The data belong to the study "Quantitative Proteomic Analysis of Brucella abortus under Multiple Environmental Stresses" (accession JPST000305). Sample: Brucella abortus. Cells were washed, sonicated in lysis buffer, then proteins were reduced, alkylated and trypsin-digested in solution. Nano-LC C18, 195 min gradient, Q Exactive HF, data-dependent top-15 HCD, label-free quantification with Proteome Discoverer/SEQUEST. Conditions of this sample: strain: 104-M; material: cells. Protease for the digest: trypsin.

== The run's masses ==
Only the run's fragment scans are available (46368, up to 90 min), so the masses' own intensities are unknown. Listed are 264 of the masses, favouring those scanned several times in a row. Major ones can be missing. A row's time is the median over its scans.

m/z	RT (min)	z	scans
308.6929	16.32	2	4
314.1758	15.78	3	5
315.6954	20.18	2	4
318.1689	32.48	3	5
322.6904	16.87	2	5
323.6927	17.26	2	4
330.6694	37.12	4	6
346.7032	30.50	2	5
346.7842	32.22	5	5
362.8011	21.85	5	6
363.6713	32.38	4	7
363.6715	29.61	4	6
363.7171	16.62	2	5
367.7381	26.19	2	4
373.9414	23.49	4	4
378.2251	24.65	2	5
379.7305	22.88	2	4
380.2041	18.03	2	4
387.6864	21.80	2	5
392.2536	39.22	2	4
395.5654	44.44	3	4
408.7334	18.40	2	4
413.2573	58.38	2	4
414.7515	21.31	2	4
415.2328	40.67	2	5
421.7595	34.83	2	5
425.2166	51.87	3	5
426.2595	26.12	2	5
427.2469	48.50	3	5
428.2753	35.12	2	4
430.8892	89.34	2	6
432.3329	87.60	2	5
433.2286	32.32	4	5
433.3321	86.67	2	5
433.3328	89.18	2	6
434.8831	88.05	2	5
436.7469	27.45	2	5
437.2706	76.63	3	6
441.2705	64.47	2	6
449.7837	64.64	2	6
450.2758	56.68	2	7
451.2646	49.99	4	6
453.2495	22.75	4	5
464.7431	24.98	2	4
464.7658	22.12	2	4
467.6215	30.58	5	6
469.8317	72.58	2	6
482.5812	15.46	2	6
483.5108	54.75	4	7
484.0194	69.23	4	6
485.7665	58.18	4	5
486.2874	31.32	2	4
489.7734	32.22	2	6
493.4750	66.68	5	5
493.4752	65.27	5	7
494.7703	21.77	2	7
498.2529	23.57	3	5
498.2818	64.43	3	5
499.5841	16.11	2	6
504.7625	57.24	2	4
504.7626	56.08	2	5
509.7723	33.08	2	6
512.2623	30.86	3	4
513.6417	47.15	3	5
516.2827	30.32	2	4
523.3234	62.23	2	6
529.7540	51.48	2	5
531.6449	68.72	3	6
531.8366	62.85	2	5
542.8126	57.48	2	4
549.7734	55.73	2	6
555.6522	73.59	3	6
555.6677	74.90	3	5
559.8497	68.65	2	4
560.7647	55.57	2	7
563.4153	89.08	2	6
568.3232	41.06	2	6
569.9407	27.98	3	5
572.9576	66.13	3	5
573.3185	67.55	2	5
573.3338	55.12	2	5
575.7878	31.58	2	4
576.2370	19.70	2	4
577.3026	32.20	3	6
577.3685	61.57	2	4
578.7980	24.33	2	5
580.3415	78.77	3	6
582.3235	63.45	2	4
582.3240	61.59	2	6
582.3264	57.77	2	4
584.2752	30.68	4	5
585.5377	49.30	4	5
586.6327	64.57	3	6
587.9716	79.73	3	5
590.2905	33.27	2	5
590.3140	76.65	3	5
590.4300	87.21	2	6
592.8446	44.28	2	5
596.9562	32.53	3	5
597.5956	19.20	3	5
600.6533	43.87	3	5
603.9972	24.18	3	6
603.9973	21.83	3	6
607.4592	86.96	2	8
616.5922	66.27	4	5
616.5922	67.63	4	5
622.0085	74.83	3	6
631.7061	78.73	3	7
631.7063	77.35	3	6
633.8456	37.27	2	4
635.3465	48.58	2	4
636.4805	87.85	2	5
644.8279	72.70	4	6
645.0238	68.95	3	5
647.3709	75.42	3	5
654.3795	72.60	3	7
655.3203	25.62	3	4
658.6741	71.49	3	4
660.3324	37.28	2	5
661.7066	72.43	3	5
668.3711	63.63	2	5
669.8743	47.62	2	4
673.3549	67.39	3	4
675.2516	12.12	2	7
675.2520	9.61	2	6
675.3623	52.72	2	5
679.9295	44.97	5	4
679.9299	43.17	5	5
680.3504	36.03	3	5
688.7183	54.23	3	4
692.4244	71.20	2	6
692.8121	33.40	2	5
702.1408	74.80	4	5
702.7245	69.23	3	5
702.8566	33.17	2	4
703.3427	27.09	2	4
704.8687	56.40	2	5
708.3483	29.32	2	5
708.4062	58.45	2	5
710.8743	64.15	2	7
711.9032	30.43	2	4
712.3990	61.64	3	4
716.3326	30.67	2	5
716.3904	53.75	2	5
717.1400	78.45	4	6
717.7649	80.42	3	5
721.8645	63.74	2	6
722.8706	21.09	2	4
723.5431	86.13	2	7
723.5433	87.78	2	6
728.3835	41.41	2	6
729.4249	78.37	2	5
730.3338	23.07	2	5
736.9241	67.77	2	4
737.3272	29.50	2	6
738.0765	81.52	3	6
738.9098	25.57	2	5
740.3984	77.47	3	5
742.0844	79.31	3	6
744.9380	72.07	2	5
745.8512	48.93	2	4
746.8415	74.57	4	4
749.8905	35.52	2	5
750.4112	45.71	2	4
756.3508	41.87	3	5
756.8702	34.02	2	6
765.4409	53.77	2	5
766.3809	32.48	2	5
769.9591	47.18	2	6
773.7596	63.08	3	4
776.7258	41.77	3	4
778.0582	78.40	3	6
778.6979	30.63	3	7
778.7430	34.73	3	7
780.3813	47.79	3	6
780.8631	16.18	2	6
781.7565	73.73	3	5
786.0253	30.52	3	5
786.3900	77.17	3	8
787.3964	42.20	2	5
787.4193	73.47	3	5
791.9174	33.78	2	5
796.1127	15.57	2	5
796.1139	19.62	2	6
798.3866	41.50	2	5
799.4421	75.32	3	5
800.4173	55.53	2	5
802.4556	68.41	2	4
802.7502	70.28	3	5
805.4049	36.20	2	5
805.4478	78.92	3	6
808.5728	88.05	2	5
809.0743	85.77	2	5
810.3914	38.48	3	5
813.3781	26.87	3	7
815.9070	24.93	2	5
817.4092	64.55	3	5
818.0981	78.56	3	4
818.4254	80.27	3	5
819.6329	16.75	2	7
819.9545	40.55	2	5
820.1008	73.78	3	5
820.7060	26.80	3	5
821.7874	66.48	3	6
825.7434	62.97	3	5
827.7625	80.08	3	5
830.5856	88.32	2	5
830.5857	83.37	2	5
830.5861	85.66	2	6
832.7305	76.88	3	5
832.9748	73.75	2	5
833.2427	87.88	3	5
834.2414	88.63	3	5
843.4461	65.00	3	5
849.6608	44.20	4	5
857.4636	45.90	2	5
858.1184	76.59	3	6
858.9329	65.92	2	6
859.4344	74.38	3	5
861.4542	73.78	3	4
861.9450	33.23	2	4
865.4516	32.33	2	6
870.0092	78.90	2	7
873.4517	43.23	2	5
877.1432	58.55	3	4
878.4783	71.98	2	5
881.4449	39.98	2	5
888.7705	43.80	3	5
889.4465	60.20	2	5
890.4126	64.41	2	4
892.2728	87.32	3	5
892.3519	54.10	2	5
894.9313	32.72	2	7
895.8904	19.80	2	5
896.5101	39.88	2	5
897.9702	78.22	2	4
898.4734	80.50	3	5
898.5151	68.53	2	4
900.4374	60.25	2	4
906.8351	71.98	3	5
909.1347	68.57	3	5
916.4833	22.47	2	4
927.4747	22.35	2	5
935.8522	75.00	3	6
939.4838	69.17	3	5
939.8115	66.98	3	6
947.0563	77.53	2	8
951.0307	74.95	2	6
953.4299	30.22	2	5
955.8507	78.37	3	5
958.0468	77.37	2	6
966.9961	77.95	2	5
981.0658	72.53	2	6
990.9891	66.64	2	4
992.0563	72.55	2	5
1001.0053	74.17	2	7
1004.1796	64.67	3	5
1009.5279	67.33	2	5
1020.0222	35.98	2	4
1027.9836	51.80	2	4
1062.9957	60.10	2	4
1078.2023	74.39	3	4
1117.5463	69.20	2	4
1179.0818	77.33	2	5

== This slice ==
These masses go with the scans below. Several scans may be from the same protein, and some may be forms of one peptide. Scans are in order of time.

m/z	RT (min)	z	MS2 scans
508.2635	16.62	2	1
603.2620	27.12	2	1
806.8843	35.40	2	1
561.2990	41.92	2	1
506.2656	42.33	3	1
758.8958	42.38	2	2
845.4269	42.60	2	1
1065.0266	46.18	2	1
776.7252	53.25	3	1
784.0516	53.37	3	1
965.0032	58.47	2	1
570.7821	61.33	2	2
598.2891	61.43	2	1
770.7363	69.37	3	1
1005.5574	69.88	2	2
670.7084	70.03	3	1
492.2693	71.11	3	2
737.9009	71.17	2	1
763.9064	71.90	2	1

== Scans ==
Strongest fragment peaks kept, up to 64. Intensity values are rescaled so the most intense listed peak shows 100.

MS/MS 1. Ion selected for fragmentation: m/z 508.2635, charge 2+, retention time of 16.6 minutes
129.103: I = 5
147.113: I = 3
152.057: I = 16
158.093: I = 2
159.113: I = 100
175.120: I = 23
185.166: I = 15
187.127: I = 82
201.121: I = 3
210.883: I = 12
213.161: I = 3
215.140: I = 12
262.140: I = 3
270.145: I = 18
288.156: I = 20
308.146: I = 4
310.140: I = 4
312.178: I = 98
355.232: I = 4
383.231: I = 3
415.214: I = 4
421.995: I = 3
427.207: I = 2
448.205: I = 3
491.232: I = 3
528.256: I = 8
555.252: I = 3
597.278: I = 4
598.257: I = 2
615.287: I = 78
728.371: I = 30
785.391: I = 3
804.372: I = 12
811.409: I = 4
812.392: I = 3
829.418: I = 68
Putative IDs:
1. SVTLSTDHR	99%
From: Acetyltransferase component of pyruvate dehydrogenase complex (aceF, Q57D12)
Peak identities:
129.103: I = 5 <unassigned>
147.113: I = 3 <unassigned>
152.057: I = 16 <unassigned>
158.093: I = 2 <y1-17>
159.113: I = 100 <a2>
175.120: I = 23 <y1>
185.166: I = 15 <unassigned>
187.127: I = 82 <unassigned>
201.121: I = 3 <unassigned>
210.883: I = 12 <unassigned>
213.161: I = 3 <unassigned>
215.140: I = 12 <int(TL)>
262.140: I = 3 <unassigned>
270.145: I = 18 <b3-18>
288.156: I = 20 <b3>
308.146: I = 4 <y5(2+)>
310.140: I = 4 <unassigned>
312.178: I = 98 <y2>
355.232: I = 4 <unassigned>
383.231: I = 3 <b4-18>
415.214: I = 4 <y7(2+)>
421.995: I = 3 <unassigned>
427.207: I = 2 <y3>
448.205: I = 3 <unassigned>
491.232: I = 3 <unassigned>
528.256: I = 8 <y4>
555.252: I = 3 <unassigned>
597.278: I = 4 <y5-18>
598.257: I = 2 <y5-17>
615.287: I = 78 <y5>
728.371: I = 30 <y6>
785.391: I = 3 <unassigned>
804.372: I = 12 <unassigned>
811.409: I = 4 <y7-18>
812.392: I = 3 <y7-17>
829.418: I = 68 <y7>

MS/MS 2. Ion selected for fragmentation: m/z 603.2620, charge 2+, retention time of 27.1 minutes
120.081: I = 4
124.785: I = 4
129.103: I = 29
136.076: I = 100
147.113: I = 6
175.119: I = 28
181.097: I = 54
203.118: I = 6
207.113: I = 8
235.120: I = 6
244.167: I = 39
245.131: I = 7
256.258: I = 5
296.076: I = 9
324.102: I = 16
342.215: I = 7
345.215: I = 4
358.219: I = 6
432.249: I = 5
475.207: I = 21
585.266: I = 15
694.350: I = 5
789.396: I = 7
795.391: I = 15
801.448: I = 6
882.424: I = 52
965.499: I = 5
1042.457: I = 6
Putative IDs:
1. YC[Carbamidomethyl]STFDSTPK	99%
From: 3-oxo-tetronate kinase (BruAb2_0144, Q579U4)
Peak identities:
120.081: I = 4 <imm(F)>
124.785: I = 4 <unassigned>
129.103: I = 29 <y1-18>
136.076: I = 100 <imm(Y)>
147.113: I = 6 <y1>
175.119: I = 28 <unassigned>
181.097: I = 54 <unassigned>
203.118: I = 6 <unassigned>
207.113: I = 8 <unassigned>
235.120: I = 6 <unassigned>
244.167: I = 39 <y2>
245.131: I = 7 <unassigned>
256.258: I = 5 <unassigned>
296.076: I = 9 <unassigned>
324.102: I = 16 <b2>
342.215: I = 7 <unassigned>
345.215: I = 4 <y3>
358.219: I = 6 <unassigned>
432.249: I = 5 <y4>
475.207: I = 21 <unassigned>
585.266: I = 15 <unassigned>
694.350: I = 5 <y6>
789.396: I = 7 <unassigned>
795.391: I = 15 <y7>
801.448: I = 6 <unassigned>
882.424: I = 52 <y8>
965.499: I = 5 <unassigned>
1042.457: I = 6 <y9>

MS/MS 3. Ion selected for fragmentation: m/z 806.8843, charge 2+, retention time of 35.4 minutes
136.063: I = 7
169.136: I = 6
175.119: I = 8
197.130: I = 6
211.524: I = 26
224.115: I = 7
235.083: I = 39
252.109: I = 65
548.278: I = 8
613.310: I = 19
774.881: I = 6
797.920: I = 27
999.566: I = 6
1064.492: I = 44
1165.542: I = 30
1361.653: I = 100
Putative IDs:
1. NHPVTPMTDSNIMR	90%
From: 3-oxo-tetronate kinase (BruAb2_0144, Q579U4)
Peak identities:
136.063: I = 7 <unassigned>
169.136: I = 6 <int(PV-28)>
175.119: I = 8 <y1>
197.130: I = 6 <int(PV)>
211.524: I = 26 <unassigned>
224.115: I = 7 <a2>
235.083: I = 39 <b2-17>
252.109: I = 65 <b2>
548.278: I = 8 <unassigned>
613.310: I = 19 <unassigned>
774.881: I = 6 <unassigned>
797.920: I = 27 <unassigned>
999.566: I = 6 <unassigned>
1064.492: I = 44 <y9>
1165.542: I = 30 <y10>
1361.653: I = 100 <y12>

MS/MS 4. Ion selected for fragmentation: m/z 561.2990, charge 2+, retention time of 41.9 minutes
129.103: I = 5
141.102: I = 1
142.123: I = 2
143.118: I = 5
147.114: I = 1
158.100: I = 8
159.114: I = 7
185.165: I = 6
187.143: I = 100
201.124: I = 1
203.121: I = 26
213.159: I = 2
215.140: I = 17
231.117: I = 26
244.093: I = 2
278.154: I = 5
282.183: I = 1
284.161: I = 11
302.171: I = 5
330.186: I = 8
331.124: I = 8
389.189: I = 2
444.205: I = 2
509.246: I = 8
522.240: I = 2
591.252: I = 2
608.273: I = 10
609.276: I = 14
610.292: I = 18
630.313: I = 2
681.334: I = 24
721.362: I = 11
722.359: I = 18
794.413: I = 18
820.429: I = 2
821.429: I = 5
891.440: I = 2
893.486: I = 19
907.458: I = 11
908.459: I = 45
Putative IDs:
1. TLSVISNEMK	99%
From: Acetyltransferase component of pyruvate dehydrogenase complex (aceF, Q57D12)
Peak identities:
129.103: I = 5 <y1-18>
141.102: I = 1 <unassigned>
142.123: I = 2 <unassigned>
143.118: I = 5 <unassigned>
147.114: I = 1 <y1>
158.100: I = 8 <unassigned>
159.114: I = 7 <unassigned>
185.165: I = 6 <unassigned>
187.143: I = 100 <a2>
201.124: I = 1 <unassigned>
203.121: I = 26 <unassigned>
213.159: I = 2 <unassigned>
215.140: I = 17 <b2>
231.117: I = 26 <unassigned>
244.093: I = 2 <unassigned>
278.154: I = 5 <y2>
282.183: I = 1 <unassigned>
284.161: I = 11 <b3-18>
302.171: I = 5 <b3>
330.186: I = 8 <unassigned>
331.124: I = 8 <int(SNE)>
389.189: I = 2 <y3-18>
444.205: I = 2 <unassigned>
509.246: I = 8 <unassigned>
522.240: I = 2 <unassigned>
591.252: I = 2 <y5-17>
608.273: I = 10 <y5>
609.276: I = 14 <unassigned>
610.292: I = 18 <unassigned>
630.313: I = 2 <unassigned>
681.334: I = 24 <unassigned>
721.362: I = 11 <y6>
722.359: I = 18 <unassigned>
794.413: I = 18 <unassigned>
820.429: I = 2 <y7>
821.429: I = 5 <unassigned>
891.440: I = 2 <unassigned>
893.486: I = 19 <unassigned>
907.458: I = 11 <y8>
908.459: I = 45 <unassigned>

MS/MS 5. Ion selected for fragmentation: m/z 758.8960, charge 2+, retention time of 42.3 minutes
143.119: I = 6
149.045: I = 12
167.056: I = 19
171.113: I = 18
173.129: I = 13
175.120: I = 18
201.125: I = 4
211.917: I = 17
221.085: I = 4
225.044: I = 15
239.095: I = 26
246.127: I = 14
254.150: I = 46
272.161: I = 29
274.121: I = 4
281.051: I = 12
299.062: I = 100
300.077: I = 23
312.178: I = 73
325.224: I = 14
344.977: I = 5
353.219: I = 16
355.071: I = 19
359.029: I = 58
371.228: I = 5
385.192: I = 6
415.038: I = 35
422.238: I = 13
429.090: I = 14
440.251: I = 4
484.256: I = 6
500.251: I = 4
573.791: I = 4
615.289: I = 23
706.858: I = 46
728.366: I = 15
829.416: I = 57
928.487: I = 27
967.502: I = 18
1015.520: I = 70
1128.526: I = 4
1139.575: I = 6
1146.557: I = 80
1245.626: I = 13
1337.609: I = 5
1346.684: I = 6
Compared with scan 1, this peptide measures about 501.26 Da heavier. Recurring here: that scan's y1, y2, y5, y6 and y7. Moved by the same mass: that scan's y3 to 928.487 (y8 here).
Putative IDs:
1. VATVMSVTLSTDHR	99%
From: Acetyltransferase component of pyruvate dehydrogenase complex (aceF, Q57D12)
Peak identities:
143.119: I = 6 <a2>
149.045: I = 12 <unassigned>
167.056: I = 19 <unassigned>
171.113: I = 18 <b2>
173.129: I = 13 <int(TV-28)>
175.120: I = 18 <y1>
201.125: I = 4 <int(TV)>
211.917: I = 17 <unassigned>
221.085: I = 4 <unassigned>
225.044: I = 15 <unassigned>
239.095: I = 26 <unassigned>
246.127: I = 14 <unassigned>
254.150: I = 46 <b3-18>
272.161: I = 29 <b3>
274.121: I = 4 <unassigned>
281.051: I = 12 <unassigned>
299.062: I = 100 <unassigned>
300.077: I = 23 <unassigned>
312.178: I = 73 <y2>
325.224: I = 14 <unassigned>
344.977: I = 5 <unassigned>
353.219: I = 16 <b4-18>
355.071: I = 19 <unassigned>
359.029: I = 58 <unassigned>
371.228: I = 5 <b4>
385.192: I = 6 <unassigned>
415.038: I = 35 <unassigned>
422.238: I = 13 <unassigned>
429.090: I = 14 <unassigned>
440.251: I = 4 <unassigned>
484.256: I = 6 <b5-18>
500.251: I = 4 <unassigned>
573.791: I = 4 <y10(2+)>
615.289: I = 23 <y5>
706.858: I = 46 <unassigned>
728.366: I = 15 <y6>
829.416: I = 57 <y7>
928.487: I = 27 <y8>
967.502: I = 18 <unassigned>
1015.520: I = 70 <y9>
1128.526: I = 4 <unassigned>
1139.575: I = 6 <unassigned>
1146.557: I = 80 <y10>
1245.626: I = 13 <y11>
1337.609: I = 5 <unassigned>
1346.684: I = 6 <y12>

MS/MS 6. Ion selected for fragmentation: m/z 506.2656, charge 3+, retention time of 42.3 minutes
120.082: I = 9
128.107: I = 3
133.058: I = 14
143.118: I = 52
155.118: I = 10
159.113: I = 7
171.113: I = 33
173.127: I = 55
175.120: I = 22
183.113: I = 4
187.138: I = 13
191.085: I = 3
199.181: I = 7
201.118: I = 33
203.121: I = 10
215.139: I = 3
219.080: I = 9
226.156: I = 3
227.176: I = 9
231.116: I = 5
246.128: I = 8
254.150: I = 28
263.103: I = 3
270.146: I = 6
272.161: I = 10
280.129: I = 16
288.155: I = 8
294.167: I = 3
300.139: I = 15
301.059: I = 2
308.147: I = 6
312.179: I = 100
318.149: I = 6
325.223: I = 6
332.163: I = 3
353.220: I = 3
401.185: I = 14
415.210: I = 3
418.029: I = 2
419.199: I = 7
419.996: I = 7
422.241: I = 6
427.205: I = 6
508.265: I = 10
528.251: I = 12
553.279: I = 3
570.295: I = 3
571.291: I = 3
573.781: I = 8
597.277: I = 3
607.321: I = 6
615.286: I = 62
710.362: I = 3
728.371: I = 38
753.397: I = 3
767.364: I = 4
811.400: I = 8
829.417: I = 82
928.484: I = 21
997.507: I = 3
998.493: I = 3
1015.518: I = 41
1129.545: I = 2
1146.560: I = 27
Same neutral mass as scan 5, in a different charge state and at about the same time. Shared peaks include scan 5's y2, y5, y6, y7, y8, y9, y10 and y10(2+).
Putative IDs:
1. VATVMSVTLSTDHR	99%
From: Acetyltransferase component of pyruvate dehydrogenase complex (aceF, Q57D12)
Peak identities:
120.082: I = 9 <unassigned>
128.107: I = 3 <unassigned>
133.058: I = 14 <unassigned>
143.118: I = 52 <a2>
155.118: I = 10 <unassigned>
159.113: I = 7 <unassigned>
171.113: I = 33 <b2>
173.127: I = 55 <unassigned>
175.120: I = 22 <y1>
183.113: I = 4 <unassigned>
187.138: I = 13 <unassigned>
191.085: I = 3 <int(MS-28)>
199.181: I = 7 <unassigned>
201.118: I = 33 <unassigned>
203.121: I = 10 <int(VM-28)>
215.139: I = 3 <int(TL)>
219.080: I = 9 <int(MS)>
226.156: I = 3 <unassigned>
227.176: I = 9 <unassigned>
231.116: I = 5 <int(VM)>
246.128: I = 8 <unassigned>
254.150: I = 28 <b3-18>
263.103: I = 3 <unassigned>
270.146: I = 6 <int(SVT-18)>
272.161: I = 10 <b3>
280.129: I = 16 <unassigned>
288.155: I = 8 <int(SVT)>
294.167: I = 3 <y2-18>
300.139: I = 15 <int(VMS-18)>
301.059: I = 2 <unassigned>
308.147: I = 6 <y5(2+)>
312.179: I = 100 <y2>
318.149: I = 6 <int(VMS)>
325.223: I = 6 <unassigned>
332.163: I = 3 <int(TVM)>
353.220: I = 3 <b4-18>
401.185: I = 14 <unassigned>
415.210: I = 3 <y7(2+)>
418.029: I = 2 <unassigned>
419.199: I = 7 <int(TVMS)>
419.996: I = 7 <unassigned>
422.241: I = 6 <unassigned>
427.205: I = 6 <y3>
508.265: I = 10 <y9(2+)>
528.251: I = 12 <y4>
553.279: I = 3 <unassigned>
570.295: I = 3 <unassigned>
571.291: I = 3 <b6-18>
573.781: I = 8 <y10(2+)>
597.277: I = 3 <y5-18>
607.321: I = 6 <unassigned>
615.286: I = 62 <y5>
710.362: I = 3 <y6-18>
728.371: I = 38 <y6>
753.397: I = 3 <unassigned>
767.364: I = 4 <unassigned>
811.400: I = 8 <y7-18>
829.417: I = 82 <y7>
928.484: I = 21 <y8>
997.507: I = 3 <y9-18>
998.493: I = 3 <y9-17>
1015.518: I = 41 <y9>
1129.545: I = 2 <y10-17>
1146.560: I = 27 <y10>

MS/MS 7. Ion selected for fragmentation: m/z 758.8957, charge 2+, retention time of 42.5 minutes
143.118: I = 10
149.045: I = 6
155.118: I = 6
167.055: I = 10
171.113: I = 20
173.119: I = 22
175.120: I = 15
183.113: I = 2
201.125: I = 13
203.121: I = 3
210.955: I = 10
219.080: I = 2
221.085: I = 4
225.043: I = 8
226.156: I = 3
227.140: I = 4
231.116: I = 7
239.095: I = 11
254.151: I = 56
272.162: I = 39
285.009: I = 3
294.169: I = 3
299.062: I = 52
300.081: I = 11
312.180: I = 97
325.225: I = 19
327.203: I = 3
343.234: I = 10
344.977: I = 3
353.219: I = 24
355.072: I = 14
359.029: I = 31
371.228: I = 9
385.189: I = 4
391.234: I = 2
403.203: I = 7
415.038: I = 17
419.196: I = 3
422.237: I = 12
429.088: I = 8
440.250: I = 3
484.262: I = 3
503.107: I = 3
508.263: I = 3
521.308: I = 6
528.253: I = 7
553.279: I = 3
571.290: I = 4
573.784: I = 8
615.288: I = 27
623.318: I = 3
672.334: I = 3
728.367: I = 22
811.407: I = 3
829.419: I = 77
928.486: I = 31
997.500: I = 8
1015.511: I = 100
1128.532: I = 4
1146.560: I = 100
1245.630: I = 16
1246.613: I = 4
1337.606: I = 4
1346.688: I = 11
Same precursor as scan 5 and at about the same time. Shared peaks include scan 5's y6, y7, y8, y9, y10, y10(2+), y11 and y12.
Putative IDs:
1. VATVMSVTLSTDHR	99%
From: Acetyltransferase component of pyruvate dehydrogenase complex (aceF, Q57D12)
Peak identities:
143.118: I = 10 <a2>
149.045: I = 6 <unassigned>
155.118: I = 6 <unassigned>
167.055: I = 10 <unassigned>
171.113: I = 20 <b2>
173.119: I = 22 <unassigned>
175.120: I = 15 <y1>
183.113: I = 2 <int(TV-18)>
201.125: I = 13 <int(TV)>
203.121: I = 3 <int(VM-28)>
210.955: I = 10 <unassigned>
219.080: I = 2 <int(MS)>
221.085: I = 4 <unassigned>
225.043: I = 8 <unassigned>
226.156: I = 3 <unassigned>
227.140: I = 4 <unassigned>
231.116: I = 7 <int(VM)>
239.095: I = 11 <unassigned>
254.151: I = 56 <b3-18>
272.162: I = 39 <b3>
285.009: I = 3 <unassigned>
294.169: I = 3 <y2-18>
299.062: I = 52 <unassigned>
300.081: I = 11 <unassigned>
312.180: I = 97 <y2>
325.225: I = 19 <unassigned>
327.203: I = 3 <unassigned>
343.234: I = 10 <a4>
344.977: I = 3 <unassigned>
353.219: I = 24 <b4-18>
355.072: I = 14 <unassigned>
359.029: I = 31 <unassigned>
371.228: I = 9 <b4>
385.189: I = 4 <unassigned>
391.234: I = 2 <unassigned>
403.203: I = 7 <int(ATVM)>
415.038: I = 17 <unassigned>
419.196: I = 3 <int(TVMS)>
422.237: I = 12 <unassigned>
429.088: I = 8 <unassigned>
440.250: I = 3 <unassigned>
484.262: I = 3 <b5-18>
503.107: I = 3 <unassigned>
508.263: I = 3 <y9(2+)>
521.308: I = 6 <unassigned>
528.253: I = 7 <y4>
553.279: I = 3 <unassigned>
571.290: I = 4 <b6-18>
573.784: I = 8 <y10(2+)>
615.288: I = 27 <y5>
623.318: I = 3 <y11(2+)>
672.334: I = 3 <unassigned>
728.367: I = 22 <y6>
811.407: I = 3 <y7-18>
829.419: I = 77 <y7>
928.486: I = 31 <y8>
997.500: I = 8 <y9-18>
1015.511: I = 100 <y9>
1128.532: I = 4 <unassigned>
1146.560: I = 100 <y10>
1245.630: I = 16 <y11>
1246.613: I = 4 <unassigned>
1337.606: I = 4 <unassigned>
1346.688: I = 11 <y12>

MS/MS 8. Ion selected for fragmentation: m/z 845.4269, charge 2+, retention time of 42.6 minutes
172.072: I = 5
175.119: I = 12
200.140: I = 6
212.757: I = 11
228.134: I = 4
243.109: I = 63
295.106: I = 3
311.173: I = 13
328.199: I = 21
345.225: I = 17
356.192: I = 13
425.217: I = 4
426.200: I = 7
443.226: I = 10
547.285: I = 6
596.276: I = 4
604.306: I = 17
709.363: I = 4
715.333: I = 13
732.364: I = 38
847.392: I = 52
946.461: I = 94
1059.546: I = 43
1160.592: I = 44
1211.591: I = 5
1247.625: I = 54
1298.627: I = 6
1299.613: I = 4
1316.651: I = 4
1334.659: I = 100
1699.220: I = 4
Putative IDs:
1. AGNISSTIVDQGSDAVR	99%
From: 3-oxo-tetronate kinase (BruAb2_0144, Q579U4)
Peak identities:
172.072: I = 5 <int(GN)>
175.119: I = 12 <y1>
200.140: I = 6 <int(NI-28)>
212.757: I = 11 <unassigned>
228.134: I = 4 <int(NI)>
243.109: I = 63 <b3>
295.106: I = 3 <unassigned>
311.173: I = 13 <unassigned>
328.199: I = 21 <y3-17>
345.225: I = 17 <y3>
356.192: I = 13 <b4>
425.217: I = 4 <b5-18>
426.200: I = 7 <b5-17>
443.226: I = 10 <b5>
547.285: I = 6 <y5>
596.276: I = 4 <unassigned>
604.306: I = 17 <y6>
709.363: I = 4 <unassigned>
715.333: I = 13 <y7-17>
732.364: I = 38 <y7>
847.392: I = 52 <y8>
946.461: I = 94 <y9>
1059.546: I = 43 <y10>
1160.592: I = 44 <y11>
1211.591: I = 5 <unassigned>
1247.625: I = 54 <y12>
1298.627: I = 6 <unassigned>
1299.613: I = 4 <unassigned>
1316.651: I = 4 <y13-18>
1334.659: I = 100 <y13>
1699.220: I = 4 <unassigned>

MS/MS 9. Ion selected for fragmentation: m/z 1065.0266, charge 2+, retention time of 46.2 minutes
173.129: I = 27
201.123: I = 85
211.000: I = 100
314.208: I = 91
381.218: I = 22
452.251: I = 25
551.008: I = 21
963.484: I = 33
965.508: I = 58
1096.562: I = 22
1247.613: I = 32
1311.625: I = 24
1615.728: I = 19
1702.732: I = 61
Putative IDs:
1. TVILSGSC[Carbamidomethyl]SQMTNAQVAAYK	90%
From: 3-oxo-tetronate kinase (BruAb2_0144, Q579U4)
Peak identities:
173.129: I = 27 <a2>
201.123: I = 85 <b2>
211.000: I = 100 <unassigned>
314.208: I = 91 <b3>
381.218: I = 22 <y3>
452.251: I = 25 <y4>
551.008: I = 21 <unassigned>
963.484: I = 33 <unassigned>
965.508: I = 58 <y9>
1096.562: I = 22 <y10>
1247.613: I = 32 <unassigned>
1311.625: I = 24 <y12>
1615.728: I = 19 <y15>
1702.732: I = 61 <y16>

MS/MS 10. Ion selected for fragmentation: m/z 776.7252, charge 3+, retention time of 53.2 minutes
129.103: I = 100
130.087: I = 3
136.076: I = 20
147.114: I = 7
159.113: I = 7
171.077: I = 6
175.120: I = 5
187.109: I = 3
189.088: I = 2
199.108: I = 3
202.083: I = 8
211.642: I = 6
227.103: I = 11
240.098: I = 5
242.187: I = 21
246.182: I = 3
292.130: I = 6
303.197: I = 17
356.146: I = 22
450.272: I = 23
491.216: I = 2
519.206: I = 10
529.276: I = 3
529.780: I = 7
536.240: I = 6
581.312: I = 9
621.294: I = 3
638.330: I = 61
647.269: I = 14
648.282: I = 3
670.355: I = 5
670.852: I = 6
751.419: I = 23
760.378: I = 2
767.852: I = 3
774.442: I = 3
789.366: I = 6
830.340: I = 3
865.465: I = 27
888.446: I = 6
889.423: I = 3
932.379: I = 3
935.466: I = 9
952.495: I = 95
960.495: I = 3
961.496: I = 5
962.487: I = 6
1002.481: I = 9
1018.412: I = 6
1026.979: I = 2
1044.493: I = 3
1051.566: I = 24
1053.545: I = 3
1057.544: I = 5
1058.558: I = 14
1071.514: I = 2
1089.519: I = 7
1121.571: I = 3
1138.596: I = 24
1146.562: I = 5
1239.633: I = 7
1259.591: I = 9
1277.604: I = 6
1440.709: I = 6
Putative IDs:
1. LKPEEYQGGSTSVSNLGMFGVK	99%
From: Acetyltransferase component of pyruvate dehydrogenase complex (aceF, Q57D12)
Peak identities:
129.103: I = 100 <y1-18>
130.087: I = 3 <y1-17>
136.076: I = 20 <imm(Y)>
147.114: I = 7 <y1>
159.113: I = 7 <int(SV-28)>
171.077: I = 6 <int(ST-18)>
175.120: I = 5 <unassigned>
187.109: I = 3 <int(SV)>
189.088: I = 2 <int(ST)>
199.108: I = 3 <int(PE-28)>
202.083: I = 8 <int(SN)>
211.642: I = 6 <unassigned>
227.103: I = 11 <int(PE)>
240.098: I = 5 <unassigned>
242.187: I = 21 <b2>
246.182: I = 3 <y2>
292.130: I = 6 <int(YQ)>
303.197: I = 17 <unassigned>
356.146: I = 22 <int(PEE)>
450.272: I = 23 <y4>
491.216: I = 2 <unassigned>
519.206: I = 10 <int(PEEY)>
529.276: I = 3 <unassigned>
529.780: I = 7 <unassigned>
536.240: I = 6 <unassigned>
581.312: I = 9 <y5>
621.294: I = 3 <unassigned>
638.330: I = 61 <y6>
647.269: I = 14 <int(PEEYQ)>
648.282: I = 3 <unassigned>
670.355: I = 5 <unassigned>
670.852: I = 6 <unassigned>
751.419: I = 23 <y7>
760.378: I = 2 <b6>
767.852: I = 3 <unassigned>
774.442: I = 3 <unassigned>
789.366: I = 6 <b15(2+)>
830.340: I = 3 <unassigned>
865.465: I = 27 <y8>
888.446: I = 6 <b7>
889.423: I = 3 <unassigned>
932.379: I = 3 <unassigned>
935.466: I = 9 <y9-17>
952.495: I = 95 <y9>
960.495: I = 3 <unassigned>
961.496: I = 5 <unassigned>
962.487: I = 6 <unassigned>
1002.481: I = 9 <b9>
1018.412: I = 6 <unassigned>
1026.979: I = 2 <unassigned>
1044.493: I = 3 <unassigned>
1051.566: I = 24 <y10>
1053.545: I = 3 <unassigned>
1057.544: I = 5 <unassigned>
1058.558: I = 14 <unassigned>
1071.514: I = 2 <b10-18>
1089.519: I = 7 <b10>
1121.571: I = 3 <y11-17>
1138.596: I = 24 <y11>
1146.562: I = 5 <unassigned>
1239.633: I = 7 <y12>
1259.591: I = 9 <b12-18>
1277.604: I = 6 <b12>
1440.709: I = 6 <y15>

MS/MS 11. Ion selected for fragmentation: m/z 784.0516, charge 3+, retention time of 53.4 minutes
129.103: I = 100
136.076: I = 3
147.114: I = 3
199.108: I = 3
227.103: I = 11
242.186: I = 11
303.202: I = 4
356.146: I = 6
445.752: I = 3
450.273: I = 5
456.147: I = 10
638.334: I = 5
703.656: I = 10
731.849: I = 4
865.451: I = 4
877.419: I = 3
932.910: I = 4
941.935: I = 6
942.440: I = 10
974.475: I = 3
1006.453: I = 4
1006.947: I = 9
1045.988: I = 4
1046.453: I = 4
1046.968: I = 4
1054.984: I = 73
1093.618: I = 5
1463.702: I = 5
Putative IDs: unknown

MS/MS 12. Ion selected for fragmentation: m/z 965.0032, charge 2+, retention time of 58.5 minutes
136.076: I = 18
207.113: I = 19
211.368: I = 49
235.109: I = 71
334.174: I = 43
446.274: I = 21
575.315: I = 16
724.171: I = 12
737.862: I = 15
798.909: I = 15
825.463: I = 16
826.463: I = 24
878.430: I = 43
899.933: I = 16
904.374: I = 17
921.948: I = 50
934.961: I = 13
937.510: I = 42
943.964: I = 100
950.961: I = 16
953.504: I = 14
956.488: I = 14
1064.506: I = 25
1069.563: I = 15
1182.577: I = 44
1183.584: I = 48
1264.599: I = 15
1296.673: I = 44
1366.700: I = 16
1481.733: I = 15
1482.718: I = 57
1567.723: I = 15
Putative IDs:
1. YAVLDALNDQHIETLGR at M+1	99%
From: 3-oxo-tetronate kinase (BruAb2_0144, Q579U4)
Peak identities:
136.076: I = 18 <imm(Y)>
207.113: I = 19 <a2>
211.368: I = 49 <unassigned>
235.109: I = 71 <b2>
334.174: I = 43 <b3>
446.274: I = 21 <y4>
575.315: I = 16 <y5>
724.171: I = 12 <unassigned>
737.862: I = 15 <unassigned>
798.909: I = 15 <unassigned>
825.463: I = 16 <y7>
826.463: I = 24 <y7 iso1>
878.430: I = 43 <unassigned>
899.933: I = 16 <unassigned>
904.374: I = 17 <unassigned>
921.948: I = 50 <unassigned>
934.961: I = 13 <unassigned>
937.510: I = 42 <unassigned>
943.964: I = 100 <unassigned>
950.961: I = 16 <unassigned>
953.504: I = 14 <y8>
956.488: I = 14 <unassigned>
1064.506: I = 25 <unassigned>
1069.563: I = 15 <unassigned>
1182.577: I = 44 <y10>
1183.584: I = 48 <y10 iso1>
1264.599: I = 15 <unassigned>
1296.673: I = 44 <unassigned>
1366.700: I = 16 <y12>
1481.733: I = 15 <y13>
1482.718: I = 57 <b13>
1567.723: I = 15 <unassigned>

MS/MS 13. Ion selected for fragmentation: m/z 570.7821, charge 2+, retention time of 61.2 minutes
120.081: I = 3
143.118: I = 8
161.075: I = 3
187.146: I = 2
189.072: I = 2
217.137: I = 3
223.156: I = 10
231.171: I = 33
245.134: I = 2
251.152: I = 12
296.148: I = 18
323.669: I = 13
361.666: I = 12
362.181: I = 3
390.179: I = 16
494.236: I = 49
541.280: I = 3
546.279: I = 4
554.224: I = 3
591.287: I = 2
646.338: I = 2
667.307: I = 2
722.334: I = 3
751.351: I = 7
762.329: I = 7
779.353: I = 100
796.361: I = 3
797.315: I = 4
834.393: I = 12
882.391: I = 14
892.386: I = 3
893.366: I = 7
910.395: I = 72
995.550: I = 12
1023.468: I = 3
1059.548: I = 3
Putative IDs:
1. HIENPMGMLV	99%
From: Acetyltransferase component of pyruvate dehydrogenase complex (aceF, Q57D12)
Peak identities:
120.081: I = 3 <unassigned>
143.118: I = 8 <unassigned>
161.075: I = 3 <unassigned>
187.146: I = 2 <unassigned>
189.072: I = 2 <unassigned>
217.137: I = 3 <int(ML-28)>
223.156: I = 10 <a2>
231.171: I = 33 <y2>
245.134: I = 2 <int(ML)>
251.152: I = 12 <b2>
296.148: I = 18 <b5(2+)>
323.669: I = 13 <unassigned>
361.666: I = 12 <b6(2+)>
362.181: I = 3 <b3-18>
390.179: I = 16 <b7(2+)>
494.236: I = 49 <b4>
541.280: I = 3 <unassigned>
546.279: I = 4 <unassigned>
554.224: I = 3 <unassigned>
591.287: I = 2 <b5>
646.338: I = 2 <unassigned>
667.307: I = 2 <unassigned>
722.334: I = 3 <b6>
751.351: I = 7 <a7>
762.329: I = 7 <b7-17>
779.353: I = 100 <b7>
796.361: I = 3 <unassigned>
797.315: I = 4 <unassigned>
834.393: I = 12 <unassigned>
882.391: I = 14 <a8>
892.386: I = 3 <b8-18>
893.366: I = 7 <b8-17>
910.395: I = 72 <b8>
995.550: I = 12 <unassigned>
1023.468: I = 3 <b9>
1059.548: I = 3 <unassigned>

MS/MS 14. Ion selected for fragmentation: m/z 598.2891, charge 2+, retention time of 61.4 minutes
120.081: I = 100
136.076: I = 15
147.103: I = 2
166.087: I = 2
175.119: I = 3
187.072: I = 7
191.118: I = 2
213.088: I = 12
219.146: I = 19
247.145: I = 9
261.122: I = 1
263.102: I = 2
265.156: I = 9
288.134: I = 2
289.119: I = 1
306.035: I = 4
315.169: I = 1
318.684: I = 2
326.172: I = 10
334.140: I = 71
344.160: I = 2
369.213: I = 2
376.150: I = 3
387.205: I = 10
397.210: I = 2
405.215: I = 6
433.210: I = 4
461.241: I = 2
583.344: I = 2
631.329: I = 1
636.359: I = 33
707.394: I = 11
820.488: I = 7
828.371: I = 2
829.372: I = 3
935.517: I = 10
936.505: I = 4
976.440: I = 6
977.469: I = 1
Putative IDs: no peptide assigned

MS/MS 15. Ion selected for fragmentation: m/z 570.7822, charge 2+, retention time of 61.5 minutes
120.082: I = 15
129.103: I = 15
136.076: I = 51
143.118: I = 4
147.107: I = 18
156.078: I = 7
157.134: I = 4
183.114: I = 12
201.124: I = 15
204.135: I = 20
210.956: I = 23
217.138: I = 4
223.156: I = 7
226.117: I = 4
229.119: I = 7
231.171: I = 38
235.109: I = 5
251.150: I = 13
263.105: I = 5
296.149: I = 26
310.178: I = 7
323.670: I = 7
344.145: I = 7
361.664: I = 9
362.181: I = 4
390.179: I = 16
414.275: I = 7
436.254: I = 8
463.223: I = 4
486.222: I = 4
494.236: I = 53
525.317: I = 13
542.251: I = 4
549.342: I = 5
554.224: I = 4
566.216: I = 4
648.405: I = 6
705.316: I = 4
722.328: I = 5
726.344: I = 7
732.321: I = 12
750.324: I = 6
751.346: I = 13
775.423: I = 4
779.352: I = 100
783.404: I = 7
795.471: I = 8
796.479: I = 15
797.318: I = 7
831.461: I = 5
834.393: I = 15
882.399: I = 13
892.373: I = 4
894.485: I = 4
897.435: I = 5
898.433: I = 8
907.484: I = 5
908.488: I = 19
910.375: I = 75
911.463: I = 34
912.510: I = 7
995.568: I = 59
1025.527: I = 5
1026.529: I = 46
Same precursor as scan 13 and at about the same time. The peaks in common include that scan's b2, b4, b5(2+), b6, b6(2+), b7, b7(2+) and y2.
Putative IDs:
1. HIENPMGMLV	99%
From: Acetyltransferase component of pyruvate dehydrogenase complex (aceF, Q57D12)
Peak identities:
120.082: I = 15 <unassigned>
129.103: I = 15 <unassigned>
136.076: I = 51 <unassigned>
143.118: I = 4 <unassigned>
147.107: I = 18 <unassigned>
156.078: I = 7 <unassigned>
157.134: I = 4 <unassigned>
183.114: I = 12 <unassigned>
201.124: I = 15 <unassigned>
204.135: I = 20 <unassigned>
210.956: I = 23 <unassigned>
217.138: I = 4 <unassigned>
223.156: I = 7 <a2>
226.117: I = 4 <unassigned>
229.119: I = 7 <unassigned>
231.171: I = 38 <y2>
235.109: I = 5 <unassigned>
251.150: I = 13 <b2>
263.105: I = 5 <unassigned>
296.149: I = 26 <b5(2+)>
310.178: I = 7 <unassigned>
323.670: I = 7 <unassigned>
344.145: I = 7 <unassigned>
361.664: I = 9 <b6(2+)>
362.181: I = 4 <b3-18>
390.179: I = 16 <b7(2+)>
414.275: I = 7 <unassigned>
436.254: I = 8 <unassigned>
463.223: I = 4 <unassigned>
486.222: I = 4 <unassigned>
494.236: I = 53 <b4>
525.317: I = 13 <unassigned>
542.251: I = 4 <unassigned>
549.342: I = 5 <unassigned>
554.224: I = 4 <unassigned>
566.216: I = 4 <unassigned>
648.405: I = 6 <unassigned>
705.316: I = 4 <b6-17>
722.328: I = 5 <b6>
726.344: I = 7 <unassigned>
732.321: I = 12 <unassigned>
750.324: I = 6 <unassigned>
751.346: I = 13 <unassigned>
775.423: I = 4 <unassigned>
779.352: I = 100 <b7>
783.404: I = 7 <unassigned>
795.471: I = 8 <unassigned>
796.479: I = 15 <unassigned>
797.318: I = 7 <unassigned>
831.461: I = 5 <unassigned>
834.393: I = 15 <unassigned>
882.399: I = 13 <unassigned>
892.373: I = 4 <b8-18>
894.485: I = 4 <unassigned>
897.435: I = 5 <unassigned>
898.433: I = 8 <unassigned>
907.484: I = 5 <unassigned>
908.488: I = 19 <unassigned>
910.375: I = 75 <unassigned>
911.463: I = 34 <unassigned>
912.510: I = 7 <unassigned>
995.568: I = 59 <unassigned>
1025.527: I = 5 <unassigned>
1026.529: I = 46 <unassigned>

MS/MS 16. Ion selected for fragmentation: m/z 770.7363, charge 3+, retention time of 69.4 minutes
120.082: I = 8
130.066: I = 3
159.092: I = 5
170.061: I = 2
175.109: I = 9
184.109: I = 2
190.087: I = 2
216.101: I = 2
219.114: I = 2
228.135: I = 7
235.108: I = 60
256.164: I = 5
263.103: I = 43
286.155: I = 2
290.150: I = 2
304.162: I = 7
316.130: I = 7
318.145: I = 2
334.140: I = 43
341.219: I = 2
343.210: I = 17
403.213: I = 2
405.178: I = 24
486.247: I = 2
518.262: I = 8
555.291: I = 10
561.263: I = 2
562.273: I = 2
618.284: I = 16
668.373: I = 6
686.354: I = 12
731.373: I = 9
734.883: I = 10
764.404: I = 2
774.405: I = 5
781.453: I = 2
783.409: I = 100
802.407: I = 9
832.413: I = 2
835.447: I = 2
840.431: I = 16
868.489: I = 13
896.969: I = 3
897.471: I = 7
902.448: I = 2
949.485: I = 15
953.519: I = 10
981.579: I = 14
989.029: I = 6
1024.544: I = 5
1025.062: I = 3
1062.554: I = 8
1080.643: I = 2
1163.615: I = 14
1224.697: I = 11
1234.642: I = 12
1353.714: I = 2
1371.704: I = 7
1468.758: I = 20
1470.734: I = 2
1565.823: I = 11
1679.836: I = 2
Putative IDs:
1. DFAAIINPPHATIFAIGAGEER	99%
From: Acetyltransferase component of pyruvate dehydrogenase complex (aceF, Q57D12)
Peak identities:
120.082: I = 8 <imm(F)>
130.066: I = 3 <unassigned>
159.092: I = 5 <unassigned>
170.061: I = 2 <unassigned>
175.109: I = 9 <unassigned>
184.109: I = 2 <unassigned>
190.087: I = 2 <unassigned>
216.101: I = 2 <unassigned>
219.114: I = 2 <int(FA)>
228.135: I = 7 <int(IN)>
235.108: I = 60 <a2>
256.164: I = 5 <int(AAI)>
263.103: I = 43 <b2>
286.155: I = 2 <y2-18>
290.150: I = 2 <int(FAA)>
304.162: I = 7 <y2>
316.130: I = 7 <b3-18>
318.145: I = 2 <unassigned>
334.140: I = 43 <b3>
341.219: I = 2 <int(IIN)>
343.210: I = 17 <unassigned>
403.213: I = 2 <int(PPHA)>
405.178: I = 24 <b4>
486.247: I = 2 <unassigned>
518.262: I = 8 <b5>
555.291: I = 10 <unassigned>
561.263: I = 2 <y5>
562.273: I = 2 <unassigned>
618.284: I = 16 <y6>
668.373: I = 6 <unassigned>
686.354: I = 12 <y13(2+)>
731.373: I = 9 <y7>
734.883: I = 10 <y14(2+)>
764.404: I = 2 <unassigned>
774.405: I = 5 <y15-18(2+)>
781.453: I = 2 <unassigned>
783.409: I = 100 <y15(2+)>
802.407: I = 9 <y8>
832.413: I = 2 <unassigned>
835.447: I = 2 <unassigned>
840.431: I = 16 <y16(2+)>
868.489: I = 13 <unassigned>
896.969: I = 3 <y17(2+)>
897.471: I = 7 <unassigned>
902.448: I = 2 <unassigned>
949.485: I = 15 <y9>
953.519: I = 10 <y18(2+)>
981.579: I = 14 <unassigned>
989.029: I = 6 <y19(2+)>
1024.544: I = 5 <y20(2+)>
1025.062: I = 3 <unassigned>
1062.554: I = 8 <y10>
1080.643: I = 2 <unassigned>
1163.615: I = 14 <y11>
1224.697: I = 11 <unassigned>
1234.642: I = 12 <y12>
1353.714: I = 2 <unassigned>
1371.704: I = 7 <y13>
1468.758: I = 20 <y14>
1470.734: I = 2 <unassigned>
1565.823: I = 11 <y15>
1679.836: I = 2 <y16>
Probably mixed in: WEGSVISLLPDPAR, charge 2, m/z 770.41; its peaks: y3 343.210, y5 555.291, y6 668.373, y7 781.453, y8 868.489, y9 981.579, y10 1080.643, y12 1224.697

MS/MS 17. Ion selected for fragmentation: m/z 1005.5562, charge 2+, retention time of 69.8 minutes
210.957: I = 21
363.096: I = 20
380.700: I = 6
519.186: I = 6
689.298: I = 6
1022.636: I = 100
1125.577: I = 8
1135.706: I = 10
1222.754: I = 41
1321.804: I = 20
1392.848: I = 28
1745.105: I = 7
Putative IDs:
1. C[Carbamidomethyl]SDVGVAVSIPGGLITPIVR	90%
From: Acetyltransferase component of pyruvate dehydrogenase complex (aceF, Q57D12)
Peak identities:
210.957: I = 21 <unassigned>
363.096: I = 20 <b3>
380.700: I = 6 <unassigned>
519.186: I = 6 <b5>
689.298: I = 6 <b7>
1022.636: I = 100 <y10>
1125.577: I = 8 <unassigned>
1135.706: I = 10 <y11>
1222.754: I = 41 <y12>
1321.804: I = 20 <y13>
1392.848: I = 28 <y14>
1745.105: I = 7 <unassigned>

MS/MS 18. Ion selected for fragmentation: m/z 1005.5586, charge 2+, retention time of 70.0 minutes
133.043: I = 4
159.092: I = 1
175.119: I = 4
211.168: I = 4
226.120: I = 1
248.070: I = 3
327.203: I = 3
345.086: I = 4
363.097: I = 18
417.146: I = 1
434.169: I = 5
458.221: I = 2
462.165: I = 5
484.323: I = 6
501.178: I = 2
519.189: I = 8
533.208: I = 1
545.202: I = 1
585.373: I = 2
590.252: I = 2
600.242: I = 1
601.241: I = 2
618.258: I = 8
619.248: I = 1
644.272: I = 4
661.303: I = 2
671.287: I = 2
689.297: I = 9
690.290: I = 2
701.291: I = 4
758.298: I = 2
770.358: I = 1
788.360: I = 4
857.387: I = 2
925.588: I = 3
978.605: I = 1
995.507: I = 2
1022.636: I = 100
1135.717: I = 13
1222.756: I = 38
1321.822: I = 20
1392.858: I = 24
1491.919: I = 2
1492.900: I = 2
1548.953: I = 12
Same precursor as scan 17 and at about the same time. Shared peaks include scan 17's b3, b5, b7, y10, y11, y12, y13 and y14.
Putative IDs:
1. C[Carbamidomethyl]SDVGVAVSIPGGLITPIVR	99%
From: Acetyltransferase component of pyruvate dehydrogenase complex (aceF, Q57D12)
Peak identities:
133.043: I = 4 <a1>
159.092: I = 1 <unassigned>
175.119: I = 4 <y1>
211.168: I = 4 <unassigned>
226.120: I = 1 <unassigned>
248.070: I = 3 <b2>
327.203: I = 3 <int(VGVA)>
345.086: I = 4 <b3-18>
363.097: I = 18 <b3>
417.146: I = 1 <unassigned>
434.169: I = 5 <a4>
458.221: I = 2 <unassigned>
462.165: I = 5 <b4>
484.323: I = 6 <y4>
501.178: I = 2 <b5-18>
519.189: I = 8 <b5>
533.208: I = 1 <unassigned>
545.202: I = 1 <unassigned>
585.373: I = 2 <y5>
590.252: I = 2 <unassigned>
600.242: I = 1 <b6-18>
601.241: I = 2 <unassigned>
618.258: I = 8 <b6>
619.248: I = 1 <unassigned>
644.272: I = 4 <unassigned>
661.303: I = 2 <a7>
671.287: I = 2 <b7-18>
689.297: I = 9 <b7>
690.290: I = 2 <unassigned>
701.291: I = 4 <unassigned>
758.298: I = 2 <unassigned>
770.358: I = 1 <b8-18>
788.360: I = 4 <b8>
857.387: I = 2 <b9-18>
925.588: I = 3 <y9>
978.605: I = 1 <unassigned>
995.507: I = 2 <unassigned>
1022.636: I = 100 <y10>
1135.717: I = 13 <y11>
1222.756: I = 38 <y12>
1321.822: I = 20 <y13>
1392.858: I = 24 <y14>
1491.919: I = 2 <y15>
1492.900: I = 2 <unassigned>
1548.953: I = 12 <y16>

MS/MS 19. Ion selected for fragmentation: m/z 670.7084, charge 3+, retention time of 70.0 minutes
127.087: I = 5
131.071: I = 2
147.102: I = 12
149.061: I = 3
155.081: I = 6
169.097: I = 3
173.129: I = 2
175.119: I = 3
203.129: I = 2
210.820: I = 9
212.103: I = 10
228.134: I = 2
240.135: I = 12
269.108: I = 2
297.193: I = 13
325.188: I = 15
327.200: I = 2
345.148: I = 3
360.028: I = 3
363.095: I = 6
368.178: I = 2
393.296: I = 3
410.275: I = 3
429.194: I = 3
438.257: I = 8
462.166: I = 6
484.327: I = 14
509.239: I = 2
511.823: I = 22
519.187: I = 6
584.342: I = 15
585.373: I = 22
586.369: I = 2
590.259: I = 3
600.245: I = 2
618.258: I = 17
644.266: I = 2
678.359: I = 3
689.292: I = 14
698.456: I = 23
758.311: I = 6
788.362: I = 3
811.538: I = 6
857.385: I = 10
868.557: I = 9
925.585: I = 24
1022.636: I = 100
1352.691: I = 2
Same neutral mass as scan 18, at another charge and at about the same time. Recurring here: scan 18's b6, b7, b8, y1, y4, y5, y9 and y10.
Putative IDs:
1. C[Carbamidomethyl]SDVGVAVSIPGGLITPIVR	99%
From: Acetyltransferase component of pyruvate dehydrogenase complex (aceF, Q57D12)
Peak identities:
127.087: I = 5 <int(PG-28)>
131.071: I = 2 <unassigned>
147.102: I = 12 <unassigned>
149.061: I = 3 <unassigned>
155.081: I = 6 <int(PG)>
169.097: I = 3 <unassigned>
173.129: I = 2 <unassigned>
175.119: I = 3 <y1>
203.129: I = 2 <unassigned>
210.820: I = 9 <unassigned>
212.103: I = 10 <int(PGG)>
228.134: I = 2 <int(GVA)>
240.135: I = 12 <unassigned>
269.108: I = 2 <unassigned>
297.193: I = 13 <unassigned>
325.188: I = 15 <int(IPGG)>
327.200: I = 2 <int(VGVA)>
345.148: I = 3 <unassigned>
360.028: I = 3 <unassigned>
363.095: I = 6 <b3>
368.178: I = 2 <unassigned>
393.296: I = 3 <unassigned>
410.275: I = 3 <unassigned>
429.194: I = 3 <unassigned>
438.257: I = 8 <unassigned>
462.166: I = 6 <b4>
484.327: I = 14 <y4>
509.239: I = 2 <unassigned>
511.823: I = 22 <y10(2+)>
519.187: I = 6 <b5>
584.342: I = 15 <unassigned>
585.373: I = 22 <y5>
586.369: I = 2 <unassigned>
590.259: I = 3 <a6>
600.245: I = 2 <b6-18>
618.258: I = 17 <b6>
644.266: I = 2 <unassigned>
678.359: I = 3 <unassigned>
689.292: I = 14 <b7>
698.456: I = 23 <y6>
758.311: I = 6 <unassigned>
788.362: I = 3 <b8>
811.538: I = 6 <y7>
857.385: I = 10 <b9-18>
868.557: I = 9 <y8>
925.585: I = 24 <y9>
1022.636: I = 100 <y10>
1352.691: I = 2 <unassigned>

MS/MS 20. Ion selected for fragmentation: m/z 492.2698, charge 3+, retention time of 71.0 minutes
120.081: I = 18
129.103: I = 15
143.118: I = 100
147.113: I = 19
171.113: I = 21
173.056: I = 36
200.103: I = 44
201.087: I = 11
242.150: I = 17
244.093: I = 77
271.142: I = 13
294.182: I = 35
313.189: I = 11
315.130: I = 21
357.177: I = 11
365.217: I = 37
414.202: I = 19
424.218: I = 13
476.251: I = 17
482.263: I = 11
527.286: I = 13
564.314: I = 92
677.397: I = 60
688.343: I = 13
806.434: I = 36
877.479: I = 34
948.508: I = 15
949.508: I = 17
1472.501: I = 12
Putative IDs:
1. AVDGALAAELAQAFK	99%
From: Acetyltransferase component of pyruvate dehydrogenase complex (aceF, Q57D12)
Peak identities:
120.081: I = 18 <imm(F)>
129.103: I = 15 <y1-18>
143.118: I = 100 <a2>
147.113: I = 19 <y1>
171.113: I = 21 <b2>
173.056: I = 36 <int(DG)>
200.103: I = 44 <int(AQ)>
201.087: I = 11 <int(AE)>
242.150: I = 17 <int(GAL)>
244.093: I = 77 <int(DGA)>
271.142: I = 13 <int(AQA)>
294.182: I = 35 <y2>
313.189: I = 11 <int(LAQ)>
315.130: I = 21 <unassigned>
357.177: I = 11 <int(DGAL)>
365.217: I = 37 <y3>
414.202: I = 19 <b5>
424.218: I = 13 <unassigned>
476.251: I = 17 <y4-17>
482.263: I = 11 <unassigned>
527.286: I = 13 <b6>
564.314: I = 92 <y5>
677.397: I = 60 <y6>
688.343: I = 13 <unassigned>
806.434: I = 36 <y7>
877.479: I = 34 <y8>
948.508: I = 15 <y9>
949.508: I = 17 <y9 iso1>
1472.501: I = 12 <unassigned>

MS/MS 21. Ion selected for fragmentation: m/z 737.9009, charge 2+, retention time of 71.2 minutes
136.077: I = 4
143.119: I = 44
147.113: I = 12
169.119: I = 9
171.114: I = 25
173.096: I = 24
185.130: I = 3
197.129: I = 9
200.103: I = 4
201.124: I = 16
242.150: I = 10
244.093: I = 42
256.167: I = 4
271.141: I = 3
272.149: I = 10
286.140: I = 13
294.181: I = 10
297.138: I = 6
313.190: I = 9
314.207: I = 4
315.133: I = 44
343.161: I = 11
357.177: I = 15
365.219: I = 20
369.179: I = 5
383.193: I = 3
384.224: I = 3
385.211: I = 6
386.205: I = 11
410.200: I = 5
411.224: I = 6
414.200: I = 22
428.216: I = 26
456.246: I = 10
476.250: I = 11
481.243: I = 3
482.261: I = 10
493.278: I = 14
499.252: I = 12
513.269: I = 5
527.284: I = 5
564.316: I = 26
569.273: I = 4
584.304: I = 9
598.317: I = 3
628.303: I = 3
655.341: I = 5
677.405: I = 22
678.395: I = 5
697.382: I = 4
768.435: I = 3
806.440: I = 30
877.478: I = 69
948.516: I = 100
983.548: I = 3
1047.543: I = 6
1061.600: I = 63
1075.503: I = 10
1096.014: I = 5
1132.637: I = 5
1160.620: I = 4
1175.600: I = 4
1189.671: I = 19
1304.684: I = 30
Same neutral mass as scan 20, at another charge and at about the same time. Recurring here: scan 20's y1, y2, y3, y5, y6, y7, y8 and y9.
Putative IDs:
1. AVDGALAAELAQAFK	99%
From: Acetyltransferase component of pyruvate dehydrogenase complex (aceF, Q57D12)
Peak identities:
136.077: I = 4 <unassigned>
143.119: I = 44 <a2>
147.113: I = 12 <y1>
169.119: I = 9 <unassigned>
171.114: I = 25 <b2>
173.096: I = 24 <unassigned>
185.130: I = 3 <int(AL)>
197.129: I = 9 <unassigned>
200.103: I = 4 <int(AQ)>
201.124: I = 16 <unassigned>
242.150: I = 10 <int(GAL)>
244.093: I = 42 <int(DGA)>
256.167: I = 4 <int(ALA)>
271.141: I = 3 <int(AQA)>
272.149: I = 10 <unassigned>
286.140: I = 13 <b3>
294.181: I = 10 <y2>
297.138: I = 6 <unassigned>
313.190: I = 9 <int(LAQ)>
314.207: I = 4 <unassigned>
315.133: I = 44 <unassigned>
343.161: I = 11 <b4>
357.177: I = 15 <int(DGAL)>
365.219: I = 20 <y3>
369.179: I = 5 <unassigned>
383.193: I = 3 <unassigned>
384.224: I = 3 <int(LAQA)>
385.211: I = 6 <int(LAAE)>
386.205: I = 11 <a5>
410.200: I = 5 <unassigned>
411.224: I = 6 <unassigned>
414.200: I = 22 <b5>
428.216: I = 26 <unassigned>
456.246: I = 10 <unassigned>
476.250: I = 11 <y4-17>
481.243: I = 3 <unassigned>
482.261: I = 10 <unassigned>
493.278: I = 14 <y4>
499.252: I = 12 <unassigned>
513.269: I = 5 <unassigned>
527.284: I = 5 <b6>
564.316: I = 26 <y5>
569.273: I = 4 <unassigned>
584.304: I = 9 <unassigned>
598.317: I = 3 <b7>
628.303: I = 3 <unassigned>
655.341: I = 5 <unassigned>
677.405: I = 22 <y6>
678.395: I = 5 <unassigned>
697.382: I = 4 <unassigned>
768.435: I = 3 <unassigned>
806.440: I = 30 <y7>
877.478: I = 69 <y8>
948.516: I = 100 <y9>
983.548: I = 3 <unassigned>
1047.543: I = 6 <unassigned>
1061.600: I = 63 <y10>
1075.503: I = 10 <unassigned>
1096.014: I = 5 <unassigned>
1132.637: I = 5 <y11>
1160.620: I = 4 <unassigned>
1175.600: I = 4 <unassigned>
1189.671: I = 19 <y12>
1304.684: I = 30 <y13>

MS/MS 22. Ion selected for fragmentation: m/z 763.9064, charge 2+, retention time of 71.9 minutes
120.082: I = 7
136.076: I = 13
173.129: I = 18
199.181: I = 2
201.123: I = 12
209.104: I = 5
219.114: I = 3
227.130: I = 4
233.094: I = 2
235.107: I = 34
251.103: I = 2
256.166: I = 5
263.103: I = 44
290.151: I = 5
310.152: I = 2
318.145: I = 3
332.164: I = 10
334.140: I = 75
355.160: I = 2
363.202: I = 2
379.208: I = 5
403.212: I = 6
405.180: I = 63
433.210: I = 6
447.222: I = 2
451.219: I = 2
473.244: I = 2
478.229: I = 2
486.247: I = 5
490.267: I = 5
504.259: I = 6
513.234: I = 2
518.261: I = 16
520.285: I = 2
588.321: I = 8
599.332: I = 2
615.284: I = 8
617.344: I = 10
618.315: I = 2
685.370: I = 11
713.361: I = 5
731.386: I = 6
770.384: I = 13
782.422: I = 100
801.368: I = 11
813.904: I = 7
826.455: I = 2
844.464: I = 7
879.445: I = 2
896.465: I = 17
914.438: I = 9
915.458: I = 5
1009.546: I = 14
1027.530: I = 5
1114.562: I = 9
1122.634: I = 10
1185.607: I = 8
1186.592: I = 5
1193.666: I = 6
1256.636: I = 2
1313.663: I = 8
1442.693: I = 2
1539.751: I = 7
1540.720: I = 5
Relative to scan 16, the neutral mass is about 783.39 Da lighter. Recurring here: that scan's b2, b3, b4 and b5. Moved by the same mass: scan 16's y13 to 588.321 (y5 here), y14 to 685.370 (y6 here), y15 to 782.422 (y7 here), y16 to 896.465 (y8 here).
Putative IDs:
1. DFAAIINPPHATIF	99%
From: Acetyltransferase component of pyruvate dehydrogenase complex (aceF, Q57D12)
Peak identities:
120.082: I = 7 <imm(F)>
136.076: I = 13 <unassigned>
173.129: I = 18 <unassigned>
199.181: I = 2 <unassigned>
201.123: I = 12 <unassigned>
209.104: I = 5 <int(HA)>
219.114: I = 3 <int(FA)>
227.130: I = 4 <unassigned>
233.094: I = 2 <unassigned>
235.107: I = 34 <a2>
251.103: I = 2 <unassigned>
256.166: I = 5 <int(AAI)>
263.103: I = 44 <b2>
290.151: I = 5 <int(FAA)>
310.152: I = 2 <int(HAT)>
318.145: I = 3 <unassigned>
332.164: I = 10 <unassigned>
334.140: I = 75 <b3>
355.160: I = 2 <unassigned>
363.202: I = 2 <unassigned>
379.208: I = 5 <unassigned>
403.212: I = 6 <int(PPHA)>
405.180: I = 63 <b4>
433.210: I = 6 <unassigned>
447.222: I = 2 <unassigned>
451.219: I = 2 <unassigned>
473.244: I = 2 <unassigned>
478.229: I = 2 <unassigned>
486.247: I = 5 <unassigned>
490.267: I = 5 <a5>
504.259: I = 6 <int(PPHAT)>
513.234: I = 2 <unassigned>
518.261: I = 16 <b5>
520.285: I = 2 <unassigned>
588.321: I = 8 <y5>
599.332: I = 2 <unassigned>
615.284: I = 8 <unassigned>
617.344: I = 10 <int(PPHATI)>
618.315: I = 2 <unassigned>
685.370: I = 11 <y6>
713.361: I = 5 <unassigned>
731.386: I = 6 <unassigned>
770.384: I = 13 <unassigned>
782.422: I = 100 <y7>
801.368: I = 11 <unassigned>
813.904: I = 7 <unassigned>
826.455: I = 2 <unassigned>
844.464: I = 7 <unassigned>
879.445: I = 2 <y8-17>
896.465: I = 17 <y8>
914.438: I = 9 <unassigned>
915.458: I = 5 <unassigned>
1009.546: I = 14 <y9>
1027.530: I = 5 <unassigned>
1114.562: I = 9 <unassigned>
1122.634: I = 10 <y10>
1185.607: I = 8 <unassigned>
1186.592: I = 5 <unassigned>
1193.666: I = 6 <y11>
1256.636: I = 2 <unassigned>
1313.663: I = 8 <unassigned>
1442.693: I = 2 <unassigned>
1539.751: I = 7 <unassigned>
1540.720: I = 5 <unassigned>

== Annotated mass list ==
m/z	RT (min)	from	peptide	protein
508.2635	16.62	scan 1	SVTLSTDHR	aceF
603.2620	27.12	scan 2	YC[Carbamidomethyl]STFDSTPK	3-oxo-tetronate kinase (Q579U4)
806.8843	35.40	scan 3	NHPVTPMTDSNIMR	3-oxo-tetronate kinase (Q579U4)
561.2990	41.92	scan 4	TLSVISNEMK	aceF
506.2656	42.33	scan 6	VATVMSVTLSTDHR	aceF
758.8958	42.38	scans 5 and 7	VATVMSVTLSTDHR	aceF
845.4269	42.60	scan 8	AGNISSTIVDQGSDAVR	3-oxo-tetronate kinase (Q579U4)
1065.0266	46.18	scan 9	TVILSGSC[Carbamidomethyl]SQMTNAQVAAYK	3-oxo-tetronate kinase (Q579U4)
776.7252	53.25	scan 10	LKPEEYQGGSTSVSNLGMFGVK	aceF
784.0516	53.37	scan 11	unknown	-
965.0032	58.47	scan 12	YAVLDALNDQHIETLGR at M+1	3-oxo-tetronate kinase (Q579U4)
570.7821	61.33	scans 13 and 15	HIENPMGMLV	aceF
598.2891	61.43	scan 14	unknown	-
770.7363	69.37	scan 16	DFAAIINPPHATIFAIGAGEER	aceF
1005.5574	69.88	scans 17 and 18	C[Carbamidomethyl]SDVGVAVSIPGGLITPIVR	aceF
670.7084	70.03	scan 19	C[Carbamidomethyl]SDVGVAVSIPGGLITPIVR	aceF
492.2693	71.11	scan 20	AVDGALAAELAQAFK	aceF
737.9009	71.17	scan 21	AVDGALAAELAQAFK	aceF
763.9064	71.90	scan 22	DFAAIINPPHATIF	aceF

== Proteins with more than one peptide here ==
- Scans 1, 4, 5, 6, 7, 10, 13, 15, 16, 17, 18, 19, 20, 21 and 22: 9 peptides of Acetyltransferase component of pyruvate dehydrogenase complex (aceF, Q57D12). These scans cover residues 310-329, 335-344, 355-398, 408-436 and 438-447 of its 447 residues.
- Scans 2, 3, 8, 9 and 12: 5 peptides of 3-oxo-tetronate kinase (BruAb2_0144, Q579U4). These scans cover residues 82-91, 142-155, 165-181, 194-210 and 254-273 of its 424 residues.